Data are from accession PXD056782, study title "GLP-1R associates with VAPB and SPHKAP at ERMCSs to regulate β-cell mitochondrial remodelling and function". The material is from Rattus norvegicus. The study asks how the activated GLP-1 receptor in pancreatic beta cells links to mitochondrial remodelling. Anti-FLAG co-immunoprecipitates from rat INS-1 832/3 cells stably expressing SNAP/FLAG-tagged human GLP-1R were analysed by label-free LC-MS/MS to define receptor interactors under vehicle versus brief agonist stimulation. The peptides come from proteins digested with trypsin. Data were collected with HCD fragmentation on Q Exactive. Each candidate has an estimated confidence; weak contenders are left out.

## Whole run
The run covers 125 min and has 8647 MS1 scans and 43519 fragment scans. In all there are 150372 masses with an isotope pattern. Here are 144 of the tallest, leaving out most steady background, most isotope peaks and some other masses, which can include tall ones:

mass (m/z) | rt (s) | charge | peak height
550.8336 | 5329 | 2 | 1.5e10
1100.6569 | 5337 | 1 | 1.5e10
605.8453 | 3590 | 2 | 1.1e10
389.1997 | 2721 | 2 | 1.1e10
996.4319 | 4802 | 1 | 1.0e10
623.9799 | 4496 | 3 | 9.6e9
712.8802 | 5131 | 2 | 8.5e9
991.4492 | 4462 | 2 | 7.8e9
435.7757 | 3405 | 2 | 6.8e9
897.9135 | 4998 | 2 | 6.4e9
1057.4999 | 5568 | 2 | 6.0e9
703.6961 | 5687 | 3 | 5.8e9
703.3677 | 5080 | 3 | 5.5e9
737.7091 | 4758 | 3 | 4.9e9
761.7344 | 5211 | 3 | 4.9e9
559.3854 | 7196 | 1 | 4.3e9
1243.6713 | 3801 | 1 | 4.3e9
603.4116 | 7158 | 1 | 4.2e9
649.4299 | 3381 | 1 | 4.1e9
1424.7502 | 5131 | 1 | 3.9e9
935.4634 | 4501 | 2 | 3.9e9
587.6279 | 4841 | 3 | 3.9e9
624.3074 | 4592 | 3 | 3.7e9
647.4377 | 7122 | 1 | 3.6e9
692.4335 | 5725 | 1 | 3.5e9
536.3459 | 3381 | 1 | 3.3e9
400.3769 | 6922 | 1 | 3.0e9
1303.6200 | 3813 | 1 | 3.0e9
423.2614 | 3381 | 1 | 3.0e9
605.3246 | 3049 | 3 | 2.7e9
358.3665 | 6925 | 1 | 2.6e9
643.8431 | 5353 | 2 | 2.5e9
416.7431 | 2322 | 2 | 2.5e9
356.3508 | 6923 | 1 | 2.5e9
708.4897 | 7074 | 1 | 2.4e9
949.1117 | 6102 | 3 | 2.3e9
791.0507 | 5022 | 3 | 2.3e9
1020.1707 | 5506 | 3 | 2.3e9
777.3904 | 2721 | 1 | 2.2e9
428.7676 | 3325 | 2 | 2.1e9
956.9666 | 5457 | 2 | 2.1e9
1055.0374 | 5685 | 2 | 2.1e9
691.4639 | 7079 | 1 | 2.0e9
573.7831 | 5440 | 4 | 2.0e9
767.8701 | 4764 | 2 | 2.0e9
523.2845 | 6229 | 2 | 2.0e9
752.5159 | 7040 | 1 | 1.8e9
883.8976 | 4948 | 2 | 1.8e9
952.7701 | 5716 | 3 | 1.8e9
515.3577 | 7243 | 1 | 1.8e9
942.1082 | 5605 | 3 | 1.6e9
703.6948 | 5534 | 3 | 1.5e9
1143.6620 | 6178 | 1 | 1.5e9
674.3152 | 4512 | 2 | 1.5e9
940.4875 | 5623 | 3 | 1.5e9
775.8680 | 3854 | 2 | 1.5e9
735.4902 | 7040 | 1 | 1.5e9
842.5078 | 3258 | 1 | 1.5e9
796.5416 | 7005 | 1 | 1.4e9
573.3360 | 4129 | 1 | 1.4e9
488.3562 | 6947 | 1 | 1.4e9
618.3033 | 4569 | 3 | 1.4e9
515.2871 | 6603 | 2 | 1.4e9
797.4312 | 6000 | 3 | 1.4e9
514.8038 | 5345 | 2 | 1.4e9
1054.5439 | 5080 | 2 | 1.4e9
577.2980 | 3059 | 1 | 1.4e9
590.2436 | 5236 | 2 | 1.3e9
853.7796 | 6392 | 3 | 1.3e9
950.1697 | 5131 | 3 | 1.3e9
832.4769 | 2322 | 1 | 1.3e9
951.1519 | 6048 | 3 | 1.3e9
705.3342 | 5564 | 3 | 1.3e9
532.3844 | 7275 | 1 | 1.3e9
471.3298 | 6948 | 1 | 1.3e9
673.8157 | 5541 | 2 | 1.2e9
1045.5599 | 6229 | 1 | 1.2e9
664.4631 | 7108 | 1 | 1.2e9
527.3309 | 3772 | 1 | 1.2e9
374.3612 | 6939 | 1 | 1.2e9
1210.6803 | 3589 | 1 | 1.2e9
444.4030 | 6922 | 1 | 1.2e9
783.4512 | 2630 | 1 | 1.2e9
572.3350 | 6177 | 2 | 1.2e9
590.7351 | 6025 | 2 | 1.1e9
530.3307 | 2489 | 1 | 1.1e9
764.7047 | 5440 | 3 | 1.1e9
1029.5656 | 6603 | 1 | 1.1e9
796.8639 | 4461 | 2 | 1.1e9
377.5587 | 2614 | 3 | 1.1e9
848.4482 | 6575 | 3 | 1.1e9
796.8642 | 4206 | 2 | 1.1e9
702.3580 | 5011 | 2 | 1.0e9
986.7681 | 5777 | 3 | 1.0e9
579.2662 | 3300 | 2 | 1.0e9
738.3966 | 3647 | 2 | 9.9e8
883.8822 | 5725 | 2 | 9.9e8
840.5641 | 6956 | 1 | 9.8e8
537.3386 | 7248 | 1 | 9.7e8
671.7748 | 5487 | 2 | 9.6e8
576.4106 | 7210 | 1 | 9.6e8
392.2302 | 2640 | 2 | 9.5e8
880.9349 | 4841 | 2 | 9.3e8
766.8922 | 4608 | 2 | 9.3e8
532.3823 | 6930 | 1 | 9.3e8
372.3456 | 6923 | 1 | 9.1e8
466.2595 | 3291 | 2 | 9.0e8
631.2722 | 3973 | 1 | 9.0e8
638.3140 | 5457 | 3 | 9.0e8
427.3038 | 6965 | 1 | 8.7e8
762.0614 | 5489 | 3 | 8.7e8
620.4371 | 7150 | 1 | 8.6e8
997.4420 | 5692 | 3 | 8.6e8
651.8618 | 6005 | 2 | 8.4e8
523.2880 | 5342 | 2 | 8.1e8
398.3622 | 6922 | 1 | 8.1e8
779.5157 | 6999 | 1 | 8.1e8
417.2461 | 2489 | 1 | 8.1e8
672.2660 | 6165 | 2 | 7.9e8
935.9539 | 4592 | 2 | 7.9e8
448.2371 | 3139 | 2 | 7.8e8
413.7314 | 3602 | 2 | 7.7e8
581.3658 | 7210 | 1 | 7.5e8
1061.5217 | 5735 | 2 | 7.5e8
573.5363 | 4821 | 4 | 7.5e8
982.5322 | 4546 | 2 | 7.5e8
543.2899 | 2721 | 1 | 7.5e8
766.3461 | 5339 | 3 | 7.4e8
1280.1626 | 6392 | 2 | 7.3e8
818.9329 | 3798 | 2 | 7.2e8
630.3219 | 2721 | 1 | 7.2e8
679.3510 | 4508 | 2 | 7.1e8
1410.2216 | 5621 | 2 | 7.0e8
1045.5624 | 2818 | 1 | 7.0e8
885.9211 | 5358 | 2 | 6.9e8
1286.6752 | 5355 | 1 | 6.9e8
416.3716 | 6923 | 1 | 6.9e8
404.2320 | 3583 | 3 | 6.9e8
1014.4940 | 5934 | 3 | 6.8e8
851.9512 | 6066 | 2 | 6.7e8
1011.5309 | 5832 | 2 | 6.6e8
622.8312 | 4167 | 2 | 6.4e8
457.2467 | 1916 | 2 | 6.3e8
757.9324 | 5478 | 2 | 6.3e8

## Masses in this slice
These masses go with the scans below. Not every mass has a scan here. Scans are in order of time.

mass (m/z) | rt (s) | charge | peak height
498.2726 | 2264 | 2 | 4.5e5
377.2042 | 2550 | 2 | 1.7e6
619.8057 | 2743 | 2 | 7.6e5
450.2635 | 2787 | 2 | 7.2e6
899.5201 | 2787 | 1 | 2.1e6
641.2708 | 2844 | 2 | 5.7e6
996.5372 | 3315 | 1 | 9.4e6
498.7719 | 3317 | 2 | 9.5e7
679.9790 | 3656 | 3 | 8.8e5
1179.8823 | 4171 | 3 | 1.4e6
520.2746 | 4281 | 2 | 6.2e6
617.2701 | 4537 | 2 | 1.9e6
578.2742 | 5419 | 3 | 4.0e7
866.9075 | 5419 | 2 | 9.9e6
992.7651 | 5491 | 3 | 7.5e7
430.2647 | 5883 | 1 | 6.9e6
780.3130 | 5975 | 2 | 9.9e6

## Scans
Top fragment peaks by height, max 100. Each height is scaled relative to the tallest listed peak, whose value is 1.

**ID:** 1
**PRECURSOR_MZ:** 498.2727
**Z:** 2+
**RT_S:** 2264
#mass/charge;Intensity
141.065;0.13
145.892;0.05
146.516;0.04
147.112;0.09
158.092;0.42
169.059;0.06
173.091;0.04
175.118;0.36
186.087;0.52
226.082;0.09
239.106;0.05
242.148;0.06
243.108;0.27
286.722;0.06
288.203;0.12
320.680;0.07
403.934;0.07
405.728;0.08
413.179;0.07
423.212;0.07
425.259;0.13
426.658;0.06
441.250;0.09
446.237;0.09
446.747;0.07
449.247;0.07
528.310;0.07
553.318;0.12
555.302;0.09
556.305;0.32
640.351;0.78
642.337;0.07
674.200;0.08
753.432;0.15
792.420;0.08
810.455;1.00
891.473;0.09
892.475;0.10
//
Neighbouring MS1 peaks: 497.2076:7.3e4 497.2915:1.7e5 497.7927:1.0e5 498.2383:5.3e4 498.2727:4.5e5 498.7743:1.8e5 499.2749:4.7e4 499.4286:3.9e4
Fragment ions: a2 (158.092); b2-NH3 (169.059); y1 (175.118); b2 (186.087); b3-NH3 (226.082); int. AGL (242.148); b3 (243.108); y2 (288.203); y5++ (320.680); y7++ (405.728); y3 (425.259); y8++ (441.250); y4 (553.318); y5 (640.351); y6 (753.432); y7 (810.455)
Peptide: NAGLSQHLR, probability 99%

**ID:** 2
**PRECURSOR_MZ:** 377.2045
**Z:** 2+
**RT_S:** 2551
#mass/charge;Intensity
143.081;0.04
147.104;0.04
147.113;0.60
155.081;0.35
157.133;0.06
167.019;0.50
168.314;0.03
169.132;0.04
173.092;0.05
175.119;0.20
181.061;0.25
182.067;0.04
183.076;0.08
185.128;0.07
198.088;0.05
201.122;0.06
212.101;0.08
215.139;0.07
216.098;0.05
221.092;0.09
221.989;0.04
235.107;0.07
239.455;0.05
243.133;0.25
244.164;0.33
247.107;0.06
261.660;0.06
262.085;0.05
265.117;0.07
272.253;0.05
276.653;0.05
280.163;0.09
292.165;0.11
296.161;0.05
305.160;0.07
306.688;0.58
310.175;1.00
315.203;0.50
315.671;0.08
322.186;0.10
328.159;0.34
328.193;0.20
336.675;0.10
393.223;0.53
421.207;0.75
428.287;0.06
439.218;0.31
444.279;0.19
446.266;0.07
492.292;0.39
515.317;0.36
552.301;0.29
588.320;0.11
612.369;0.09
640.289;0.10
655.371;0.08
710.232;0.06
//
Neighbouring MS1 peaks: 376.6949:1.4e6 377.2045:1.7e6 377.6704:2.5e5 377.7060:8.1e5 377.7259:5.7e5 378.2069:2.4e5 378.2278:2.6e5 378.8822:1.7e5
Fragment ions: nothing assigned
Peptide: unidentified

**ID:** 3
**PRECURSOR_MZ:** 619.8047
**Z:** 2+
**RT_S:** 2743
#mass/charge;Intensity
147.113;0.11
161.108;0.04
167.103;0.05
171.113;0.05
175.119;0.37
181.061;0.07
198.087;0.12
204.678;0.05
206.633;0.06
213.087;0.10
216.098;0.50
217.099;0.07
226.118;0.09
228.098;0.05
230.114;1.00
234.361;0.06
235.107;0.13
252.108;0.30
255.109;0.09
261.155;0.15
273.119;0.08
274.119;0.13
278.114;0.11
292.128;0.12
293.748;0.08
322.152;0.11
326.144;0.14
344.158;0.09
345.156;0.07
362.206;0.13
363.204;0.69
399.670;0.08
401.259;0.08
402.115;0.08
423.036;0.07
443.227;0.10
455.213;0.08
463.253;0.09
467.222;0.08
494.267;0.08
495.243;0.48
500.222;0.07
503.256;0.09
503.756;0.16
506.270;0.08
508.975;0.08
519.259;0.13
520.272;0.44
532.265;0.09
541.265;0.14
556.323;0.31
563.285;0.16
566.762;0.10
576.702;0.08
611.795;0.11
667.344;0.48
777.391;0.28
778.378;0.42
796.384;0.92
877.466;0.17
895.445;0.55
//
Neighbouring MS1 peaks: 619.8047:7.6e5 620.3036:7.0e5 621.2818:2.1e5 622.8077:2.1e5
Fragment ions: y1 (147.113); b3-H2O (198.087); b3 (216.098); b3 isotope (217.099); int. GSQ-H2O (255.109); y2 (261.155); int. GSQ (273.119); b4-H2O (326.144); b4 (344.158); y3 (362.206); b5 (443.227); y4 (463.253); y5 (520.272); y6 (667.344); y7-H2O (778.378); y7 (796.384)
Peptide: AGSQVEFGTTNK, probability 99%

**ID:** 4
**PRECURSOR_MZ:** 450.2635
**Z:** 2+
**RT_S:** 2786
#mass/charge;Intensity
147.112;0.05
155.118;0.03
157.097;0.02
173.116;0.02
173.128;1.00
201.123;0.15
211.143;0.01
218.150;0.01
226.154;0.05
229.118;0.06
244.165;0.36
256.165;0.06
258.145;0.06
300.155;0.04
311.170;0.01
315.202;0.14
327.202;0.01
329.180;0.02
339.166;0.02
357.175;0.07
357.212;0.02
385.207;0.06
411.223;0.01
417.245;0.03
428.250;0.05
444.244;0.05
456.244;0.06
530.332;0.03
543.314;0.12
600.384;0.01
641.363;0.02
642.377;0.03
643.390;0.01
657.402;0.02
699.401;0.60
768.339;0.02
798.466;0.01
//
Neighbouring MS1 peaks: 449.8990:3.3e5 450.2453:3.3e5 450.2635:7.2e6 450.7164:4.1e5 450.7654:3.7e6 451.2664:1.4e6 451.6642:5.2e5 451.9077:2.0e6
Fragment ions: y1 (147.112); int. VG (157.097); a2 (173.128); b2 (201.123); y2-H2O (226.154); int. VE (229.118); y2 (244.165); int. VGV (256.165); b3 (258.145); int. VEA (300.155); y3 (315.202); b4 (357.212); int. GVVE (385.207); y4 (444.244); y5 (543.314); y6 (642.377); y7 (699.401); y8 (798.466)
Peptide: TVGVVEAPK, probability 99%

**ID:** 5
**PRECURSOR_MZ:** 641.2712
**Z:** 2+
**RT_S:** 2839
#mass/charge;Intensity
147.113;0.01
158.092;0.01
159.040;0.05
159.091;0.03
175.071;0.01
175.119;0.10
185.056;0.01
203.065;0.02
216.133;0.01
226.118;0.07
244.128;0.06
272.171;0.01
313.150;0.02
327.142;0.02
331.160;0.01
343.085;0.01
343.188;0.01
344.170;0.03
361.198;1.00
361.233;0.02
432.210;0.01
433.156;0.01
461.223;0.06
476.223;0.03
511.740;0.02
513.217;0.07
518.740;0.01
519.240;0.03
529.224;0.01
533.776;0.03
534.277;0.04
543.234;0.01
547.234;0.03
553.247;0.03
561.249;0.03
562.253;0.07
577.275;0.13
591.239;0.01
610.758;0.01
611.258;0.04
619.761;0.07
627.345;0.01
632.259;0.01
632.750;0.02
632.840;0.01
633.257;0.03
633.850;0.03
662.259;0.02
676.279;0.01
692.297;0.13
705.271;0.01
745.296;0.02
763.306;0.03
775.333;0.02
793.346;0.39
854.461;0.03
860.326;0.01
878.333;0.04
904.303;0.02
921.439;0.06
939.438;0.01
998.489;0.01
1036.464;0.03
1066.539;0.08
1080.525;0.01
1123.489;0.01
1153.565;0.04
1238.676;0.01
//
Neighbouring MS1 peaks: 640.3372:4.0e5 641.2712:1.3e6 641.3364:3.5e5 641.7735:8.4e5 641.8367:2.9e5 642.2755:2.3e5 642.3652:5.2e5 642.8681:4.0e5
Fragment ions: y1-NH3 (158.092); b1 (159.040); imm W (159.091); int. SD-CO (175.071); y1 (175.119); int. SD-H2O (185.056); int. SD (203.065); int. DK-CO (216.133); int. DK (244.128); int. SDK-H2O (313.150); int. SDK (331.160); b3-H2O (343.085); y2-H2O (343.188); y2-NH3 (344.170); y2 (361.198); int. SDKT (432.210); int. TDTD (433.156); y7++ (461.223); y3 (476.223); y8++ (518.740); y9-H2O++ (553.247); y9++ (562.253); y4 (577.275); parent-H2O++ (632.259); parent-NH3++ (632.750); y5 (692.297); b6 (705.271); y6-H2O (775.333); y6 (793.346); y7 (921.439); y8 (1036.464); y9 (1123.489)
Peptide: (carb)-DSDKTDTDWR, probability 90%

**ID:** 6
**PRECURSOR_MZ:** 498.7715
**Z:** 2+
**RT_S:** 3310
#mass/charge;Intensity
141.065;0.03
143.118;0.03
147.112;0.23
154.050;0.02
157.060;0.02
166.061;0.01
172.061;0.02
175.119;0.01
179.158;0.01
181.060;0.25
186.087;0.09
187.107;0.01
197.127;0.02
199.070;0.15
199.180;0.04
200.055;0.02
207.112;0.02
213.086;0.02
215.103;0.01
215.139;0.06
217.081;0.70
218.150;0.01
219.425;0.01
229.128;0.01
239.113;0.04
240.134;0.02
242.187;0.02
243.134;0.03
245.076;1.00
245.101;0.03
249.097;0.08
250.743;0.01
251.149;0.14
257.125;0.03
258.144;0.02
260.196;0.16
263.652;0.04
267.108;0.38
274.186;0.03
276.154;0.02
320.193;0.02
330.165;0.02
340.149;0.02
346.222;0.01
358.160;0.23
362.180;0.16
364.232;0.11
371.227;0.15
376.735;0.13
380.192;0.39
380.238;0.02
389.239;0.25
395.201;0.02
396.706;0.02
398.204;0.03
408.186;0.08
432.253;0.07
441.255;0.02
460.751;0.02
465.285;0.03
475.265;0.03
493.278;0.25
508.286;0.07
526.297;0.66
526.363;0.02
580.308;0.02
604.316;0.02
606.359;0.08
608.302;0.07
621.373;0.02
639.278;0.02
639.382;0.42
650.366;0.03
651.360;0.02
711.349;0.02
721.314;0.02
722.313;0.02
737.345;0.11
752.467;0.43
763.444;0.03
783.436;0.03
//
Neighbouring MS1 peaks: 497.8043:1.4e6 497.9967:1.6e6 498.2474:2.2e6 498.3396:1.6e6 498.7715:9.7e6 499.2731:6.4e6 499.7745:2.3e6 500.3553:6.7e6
Fragment ions: y1 (147.112); int. EL-CO (215.139); a2 (217.081); int. HE-CO (239.113); y2-H2O (242.187); int. EL (243.134); b2 (245.076); int. HE-H2O (249.097); int. IH (251.149); y2 (260.196); y4++ (263.652); int. HE (267.108); y5++ (320.193); a3 (330.165); b3-H2O (340.149); b3 (358.160); int. IHE-H2O (362.180); int. LIH (364.232); y3-H2O (371.227); y6++ (376.735); int. IHE (380.192); y3 (389.239); y7-H2O++ (432.253); y7++ (441.255); int. ELIH (493.278); y4-H2O (508.286); y4 (526.297); a5 (580.308); b5 (608.302); y5-H2O (621.373); y5 (639.382); b6 (737.345); y6 (752.467)
Peptide: DELIHELK, probability 99%

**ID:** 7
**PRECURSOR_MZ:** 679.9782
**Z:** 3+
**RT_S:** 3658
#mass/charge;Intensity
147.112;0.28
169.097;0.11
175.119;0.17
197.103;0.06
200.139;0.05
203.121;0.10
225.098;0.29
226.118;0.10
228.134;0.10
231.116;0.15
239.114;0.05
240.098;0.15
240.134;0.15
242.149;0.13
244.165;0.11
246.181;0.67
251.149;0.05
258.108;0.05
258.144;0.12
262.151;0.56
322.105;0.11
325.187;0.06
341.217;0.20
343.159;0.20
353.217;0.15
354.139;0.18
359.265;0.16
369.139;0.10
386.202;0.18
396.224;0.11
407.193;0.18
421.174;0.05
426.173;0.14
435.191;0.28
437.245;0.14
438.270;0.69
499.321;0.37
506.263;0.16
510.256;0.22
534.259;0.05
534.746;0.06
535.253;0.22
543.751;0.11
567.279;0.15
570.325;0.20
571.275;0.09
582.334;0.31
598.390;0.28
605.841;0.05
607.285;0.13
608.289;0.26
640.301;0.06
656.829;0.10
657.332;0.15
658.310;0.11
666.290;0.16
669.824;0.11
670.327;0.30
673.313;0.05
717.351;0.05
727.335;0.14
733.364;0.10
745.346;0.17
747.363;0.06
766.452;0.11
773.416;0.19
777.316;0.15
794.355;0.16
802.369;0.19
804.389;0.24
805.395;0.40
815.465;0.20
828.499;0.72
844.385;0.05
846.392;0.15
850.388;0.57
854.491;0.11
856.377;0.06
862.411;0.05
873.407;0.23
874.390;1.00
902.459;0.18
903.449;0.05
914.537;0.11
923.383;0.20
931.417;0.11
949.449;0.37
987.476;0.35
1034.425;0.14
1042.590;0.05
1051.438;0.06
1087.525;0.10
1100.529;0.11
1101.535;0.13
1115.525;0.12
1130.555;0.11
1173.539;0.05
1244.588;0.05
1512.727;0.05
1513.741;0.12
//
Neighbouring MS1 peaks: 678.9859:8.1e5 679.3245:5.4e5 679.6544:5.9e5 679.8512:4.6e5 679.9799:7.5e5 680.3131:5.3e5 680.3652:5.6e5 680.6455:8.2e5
Fragment ions: y1 (147.112); y2-NH3 (258.144); y3-H2O (386.202); y4 (535.253); b5 (571.275); b6-H2O (640.301); b6 (658.310); y5 (666.290); a7 (717.351); b7-H2O (727.335); b7 (745.346); y6-NH3 (777.316); y6 (794.355); a8 (846.392); b8-H2O (856.377); b8 (874.390); y7 (923.383); b9 (987.476); y8-NH3 (1034.425); y8 (1051.438); b10 (1115.525); b11 (1244.588)
Peptide: RLDGESSELQEQMMEQK, probability 99%

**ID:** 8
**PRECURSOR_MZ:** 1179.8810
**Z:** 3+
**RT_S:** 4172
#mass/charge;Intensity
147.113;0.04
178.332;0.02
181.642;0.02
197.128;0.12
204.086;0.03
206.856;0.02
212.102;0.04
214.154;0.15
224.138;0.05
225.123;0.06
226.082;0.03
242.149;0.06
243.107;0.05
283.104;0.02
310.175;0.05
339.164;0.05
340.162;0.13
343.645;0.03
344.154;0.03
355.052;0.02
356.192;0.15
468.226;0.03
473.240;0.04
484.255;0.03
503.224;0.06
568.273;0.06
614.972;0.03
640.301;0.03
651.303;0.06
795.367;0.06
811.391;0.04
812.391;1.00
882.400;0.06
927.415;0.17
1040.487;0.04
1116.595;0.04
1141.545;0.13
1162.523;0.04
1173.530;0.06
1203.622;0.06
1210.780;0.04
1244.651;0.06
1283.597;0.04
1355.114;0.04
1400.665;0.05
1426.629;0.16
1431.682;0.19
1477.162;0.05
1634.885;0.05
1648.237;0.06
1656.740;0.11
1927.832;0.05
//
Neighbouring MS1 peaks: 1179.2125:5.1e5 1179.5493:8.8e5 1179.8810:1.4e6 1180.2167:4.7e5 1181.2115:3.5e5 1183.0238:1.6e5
Fragment ions: y1 (147.113); int. PN (212.102); a2 (214.154); b2-H2O (224.138); b2-NH3 (225.123); b2 (242.149); int. NQ (243.107); y2 (310.175); b3-NH3 (339.164); int. PNQ (340.162); int. NQT (344.154); b3 (356.192); y3 (473.240); b4 (484.255); int. PNQY (503.224); b5-NH3 (568.273); y6-NH3 (795.367); b8-NH3 (811.391); y6 (812.391); b18-H2O++ (882.400); y7 (927.415); y8 (1040.487); y9 (1141.545); parent-H2O+++ (1173.530); y25++ (1355.114); y31++ (1648.237); y14 (1656.740); y17 (1927.832)
Peptide: QLNQTTAAAATNHTADN(deam)GVGAEEETLDPNQYYK selected as M+1, probability 45%; else QLNQTTAAAATNHTADNGVGAEEETLDPNQYYK selected as M+2, probability 40%

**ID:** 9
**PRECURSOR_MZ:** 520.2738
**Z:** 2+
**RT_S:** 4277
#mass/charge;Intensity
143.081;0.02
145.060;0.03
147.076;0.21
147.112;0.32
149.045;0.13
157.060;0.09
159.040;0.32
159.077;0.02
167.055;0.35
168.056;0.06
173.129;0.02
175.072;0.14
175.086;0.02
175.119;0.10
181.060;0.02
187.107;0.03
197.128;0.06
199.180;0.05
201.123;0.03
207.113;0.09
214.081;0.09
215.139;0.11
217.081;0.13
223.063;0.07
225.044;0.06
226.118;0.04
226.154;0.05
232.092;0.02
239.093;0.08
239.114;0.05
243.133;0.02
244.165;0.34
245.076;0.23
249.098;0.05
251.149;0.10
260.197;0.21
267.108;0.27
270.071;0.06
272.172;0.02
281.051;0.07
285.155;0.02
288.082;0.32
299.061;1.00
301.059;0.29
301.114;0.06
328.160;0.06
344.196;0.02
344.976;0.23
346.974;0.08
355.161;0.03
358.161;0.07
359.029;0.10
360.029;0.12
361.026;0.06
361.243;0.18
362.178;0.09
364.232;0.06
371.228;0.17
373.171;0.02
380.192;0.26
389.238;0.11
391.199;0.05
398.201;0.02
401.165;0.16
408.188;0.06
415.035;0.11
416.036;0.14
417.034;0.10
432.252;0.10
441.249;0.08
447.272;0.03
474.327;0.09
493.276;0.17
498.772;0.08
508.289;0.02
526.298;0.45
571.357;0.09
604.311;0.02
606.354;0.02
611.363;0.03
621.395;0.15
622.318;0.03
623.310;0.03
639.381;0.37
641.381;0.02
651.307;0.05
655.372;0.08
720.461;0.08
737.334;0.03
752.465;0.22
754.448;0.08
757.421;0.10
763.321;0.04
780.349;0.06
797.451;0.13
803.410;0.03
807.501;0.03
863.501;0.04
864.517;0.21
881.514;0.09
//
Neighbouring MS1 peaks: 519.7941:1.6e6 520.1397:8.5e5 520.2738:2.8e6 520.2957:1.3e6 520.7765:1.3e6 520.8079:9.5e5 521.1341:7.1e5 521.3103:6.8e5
Relative to scan 6, the neutral mass is about 43.00 Da heavier. Shared peaks include that scan's y1, y2, y3, y4, y5 and y6. Shifted by that mass: that scan's b2 to 288.082, b3 to 401.165, b5 to 651.307, b6 to 780.349.
Fragment ions: y1 (147.112); b1 (159.040); y2 (260.197); b2-H2O (270.071); b2 (288.082); int. LIH (364.232); y3-H2O (371.228); a3 (373.171); int. IHE (380.192); y3 (389.238); b3 (401.165); y7-H2O++ (432.252); int. ELIH (493.276); y4-H2O (508.289); y4 (526.298); a5 (623.310); y5 (639.381); b5 (651.307); y6 (752.465); b6 (780.349); y7-H2O (863.501); y7 (881.514)
Peptide: (carb)-DELIHELK, probability 90%

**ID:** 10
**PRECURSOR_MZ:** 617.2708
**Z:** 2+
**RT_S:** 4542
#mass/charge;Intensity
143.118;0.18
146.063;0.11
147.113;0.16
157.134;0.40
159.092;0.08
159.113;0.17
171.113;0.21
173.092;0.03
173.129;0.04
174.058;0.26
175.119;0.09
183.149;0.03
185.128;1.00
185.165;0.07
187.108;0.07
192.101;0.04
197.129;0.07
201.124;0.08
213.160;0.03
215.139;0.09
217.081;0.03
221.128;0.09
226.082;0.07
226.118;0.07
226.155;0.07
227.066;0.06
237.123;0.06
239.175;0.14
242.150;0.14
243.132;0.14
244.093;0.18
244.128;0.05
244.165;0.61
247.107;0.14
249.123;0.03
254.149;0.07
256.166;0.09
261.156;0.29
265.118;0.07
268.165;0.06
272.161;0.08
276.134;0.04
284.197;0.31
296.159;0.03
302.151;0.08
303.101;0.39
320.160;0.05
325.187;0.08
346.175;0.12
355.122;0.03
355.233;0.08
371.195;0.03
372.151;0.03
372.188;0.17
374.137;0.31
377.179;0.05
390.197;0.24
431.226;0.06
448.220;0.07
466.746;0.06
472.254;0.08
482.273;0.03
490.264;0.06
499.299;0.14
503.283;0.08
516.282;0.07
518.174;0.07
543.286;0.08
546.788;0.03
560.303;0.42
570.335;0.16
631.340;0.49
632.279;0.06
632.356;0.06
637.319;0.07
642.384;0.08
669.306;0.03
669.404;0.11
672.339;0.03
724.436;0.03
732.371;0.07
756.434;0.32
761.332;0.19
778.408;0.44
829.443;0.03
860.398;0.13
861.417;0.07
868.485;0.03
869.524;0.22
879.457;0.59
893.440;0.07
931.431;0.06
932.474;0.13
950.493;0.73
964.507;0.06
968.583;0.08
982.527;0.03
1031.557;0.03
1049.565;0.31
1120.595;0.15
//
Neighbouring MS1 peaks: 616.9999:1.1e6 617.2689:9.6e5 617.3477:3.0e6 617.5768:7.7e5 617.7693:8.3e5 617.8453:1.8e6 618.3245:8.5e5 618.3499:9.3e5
Fragment ions: a1 (146.063); y1 (147.113); b1 (174.058); y2-H2O (226.155); y2 (244.165); b2 (303.101); b3 (374.137); y7 (761.332); y8 (860.398); y9 (931.431)
Peptide: (ac)-MEAVESDADPK, probability 99%

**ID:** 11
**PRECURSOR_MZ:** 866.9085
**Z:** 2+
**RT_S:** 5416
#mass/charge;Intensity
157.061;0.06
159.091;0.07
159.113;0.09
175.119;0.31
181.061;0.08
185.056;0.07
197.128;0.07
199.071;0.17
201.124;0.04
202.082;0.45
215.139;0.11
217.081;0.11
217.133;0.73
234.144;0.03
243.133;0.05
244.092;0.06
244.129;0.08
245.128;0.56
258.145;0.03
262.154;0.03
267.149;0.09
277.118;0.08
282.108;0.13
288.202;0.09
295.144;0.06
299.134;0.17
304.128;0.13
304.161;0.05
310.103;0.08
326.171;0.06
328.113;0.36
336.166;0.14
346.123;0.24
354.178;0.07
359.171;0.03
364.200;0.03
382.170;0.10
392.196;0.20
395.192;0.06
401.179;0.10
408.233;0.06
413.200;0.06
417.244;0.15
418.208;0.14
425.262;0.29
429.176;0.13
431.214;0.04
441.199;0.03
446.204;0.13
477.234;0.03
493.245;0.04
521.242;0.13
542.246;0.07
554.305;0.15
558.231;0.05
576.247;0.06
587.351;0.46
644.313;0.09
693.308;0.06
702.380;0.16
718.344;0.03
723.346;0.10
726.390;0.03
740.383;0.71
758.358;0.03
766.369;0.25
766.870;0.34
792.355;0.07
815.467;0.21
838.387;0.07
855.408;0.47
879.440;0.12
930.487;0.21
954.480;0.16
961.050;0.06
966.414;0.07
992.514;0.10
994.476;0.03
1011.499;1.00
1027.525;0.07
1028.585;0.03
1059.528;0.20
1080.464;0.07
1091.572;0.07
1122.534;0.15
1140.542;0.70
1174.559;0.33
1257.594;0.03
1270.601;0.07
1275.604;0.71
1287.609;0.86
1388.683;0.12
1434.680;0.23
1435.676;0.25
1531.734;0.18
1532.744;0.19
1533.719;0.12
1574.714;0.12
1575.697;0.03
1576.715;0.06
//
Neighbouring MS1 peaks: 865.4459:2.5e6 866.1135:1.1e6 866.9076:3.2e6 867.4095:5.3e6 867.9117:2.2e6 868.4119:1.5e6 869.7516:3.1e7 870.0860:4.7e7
Fragment ions: imm W (159.091); y1 (175.119); b2-NH3 (185.056); b2 (202.082); int. PF-CO (217.133); int. PF (245.128); int. FF-CO (267.149); int. FE (277.118); b3-NH3 (282.108); y2 (288.202); int. FF (295.144); b3 (299.134); int. NPF (359.171); int. PFF (392.196); int. VDW (401.179); y3-NH3 (408.233); a4 (418.208); y3 (425.262); b4-NH3 (429.176); b4 (446.204); int. PFFE (521.242); y4 (554.305); b5-NH3 (576.247); y10++ (644.313); y5 (740.383); y12++ (766.369); y12++ isotope (766.870); y6-NH3 (838.387); y6 (855.408); y7 (954.480); y8-NH3 (994.476); y8 (1011.499); y9-H2O (1122.534); y9 (1140.542); y10 (1287.609); y11 (1434.680); y11 isotope (1435.676); y12 (1531.734); y12 isotope (1532.744)
Peptide: SNPFFEGVDWEHIR, probability 99%

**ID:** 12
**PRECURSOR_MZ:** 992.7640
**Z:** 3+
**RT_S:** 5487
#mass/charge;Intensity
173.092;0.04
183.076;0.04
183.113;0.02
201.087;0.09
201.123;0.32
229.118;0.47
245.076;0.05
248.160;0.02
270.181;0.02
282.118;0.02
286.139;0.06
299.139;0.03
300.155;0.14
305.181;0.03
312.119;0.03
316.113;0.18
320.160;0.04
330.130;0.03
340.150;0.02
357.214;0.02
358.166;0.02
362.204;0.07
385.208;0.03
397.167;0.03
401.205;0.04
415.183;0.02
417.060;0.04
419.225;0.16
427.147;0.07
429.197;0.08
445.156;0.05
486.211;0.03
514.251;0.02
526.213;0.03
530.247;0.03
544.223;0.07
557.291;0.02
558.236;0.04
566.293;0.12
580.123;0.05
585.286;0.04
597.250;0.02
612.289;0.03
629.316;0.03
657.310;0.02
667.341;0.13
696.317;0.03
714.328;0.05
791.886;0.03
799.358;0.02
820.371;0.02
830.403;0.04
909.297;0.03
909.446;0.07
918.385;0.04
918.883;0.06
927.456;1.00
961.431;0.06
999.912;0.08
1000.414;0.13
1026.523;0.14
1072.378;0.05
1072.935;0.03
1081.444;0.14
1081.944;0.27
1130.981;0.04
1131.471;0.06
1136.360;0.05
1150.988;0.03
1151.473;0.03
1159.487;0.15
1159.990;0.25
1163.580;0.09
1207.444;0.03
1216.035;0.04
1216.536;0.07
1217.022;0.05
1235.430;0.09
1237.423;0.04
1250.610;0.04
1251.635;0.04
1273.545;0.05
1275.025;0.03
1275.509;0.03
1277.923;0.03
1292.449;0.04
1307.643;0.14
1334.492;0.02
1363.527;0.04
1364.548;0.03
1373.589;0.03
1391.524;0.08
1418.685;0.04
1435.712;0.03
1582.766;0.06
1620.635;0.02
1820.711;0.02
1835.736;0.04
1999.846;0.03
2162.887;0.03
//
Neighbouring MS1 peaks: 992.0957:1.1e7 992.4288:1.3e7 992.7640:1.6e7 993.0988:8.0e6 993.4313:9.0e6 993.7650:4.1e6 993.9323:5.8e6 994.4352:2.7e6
Fragment ions: nothing assigned
Peptide: unassigned

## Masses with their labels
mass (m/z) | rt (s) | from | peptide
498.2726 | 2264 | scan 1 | NAGLSQHLR
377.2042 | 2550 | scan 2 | unknown
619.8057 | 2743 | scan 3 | AGSQVEFGTTNK
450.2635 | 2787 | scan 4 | TVGVVEAPK
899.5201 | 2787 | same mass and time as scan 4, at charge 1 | TVGVVEAPK
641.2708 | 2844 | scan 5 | (carb)-DSDKTDTDWR
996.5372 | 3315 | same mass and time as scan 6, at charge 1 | DELIHELK
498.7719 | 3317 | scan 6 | DELIHELK
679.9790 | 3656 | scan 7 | RLDGESSELQEQMMEQK
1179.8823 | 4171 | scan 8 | QLNQTTAAAATNHTADN(deam)GVGAEEETLDPNQYYK selected as M+1 (uncertain)
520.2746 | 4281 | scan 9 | (carb)-DELIHELK
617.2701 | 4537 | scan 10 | (ac)-MEAVESDADPK
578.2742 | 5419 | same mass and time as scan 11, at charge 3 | SNPFFEGVDWEHIR
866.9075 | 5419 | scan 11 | SNPFFEGVDWEHIR
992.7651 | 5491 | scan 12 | unknown
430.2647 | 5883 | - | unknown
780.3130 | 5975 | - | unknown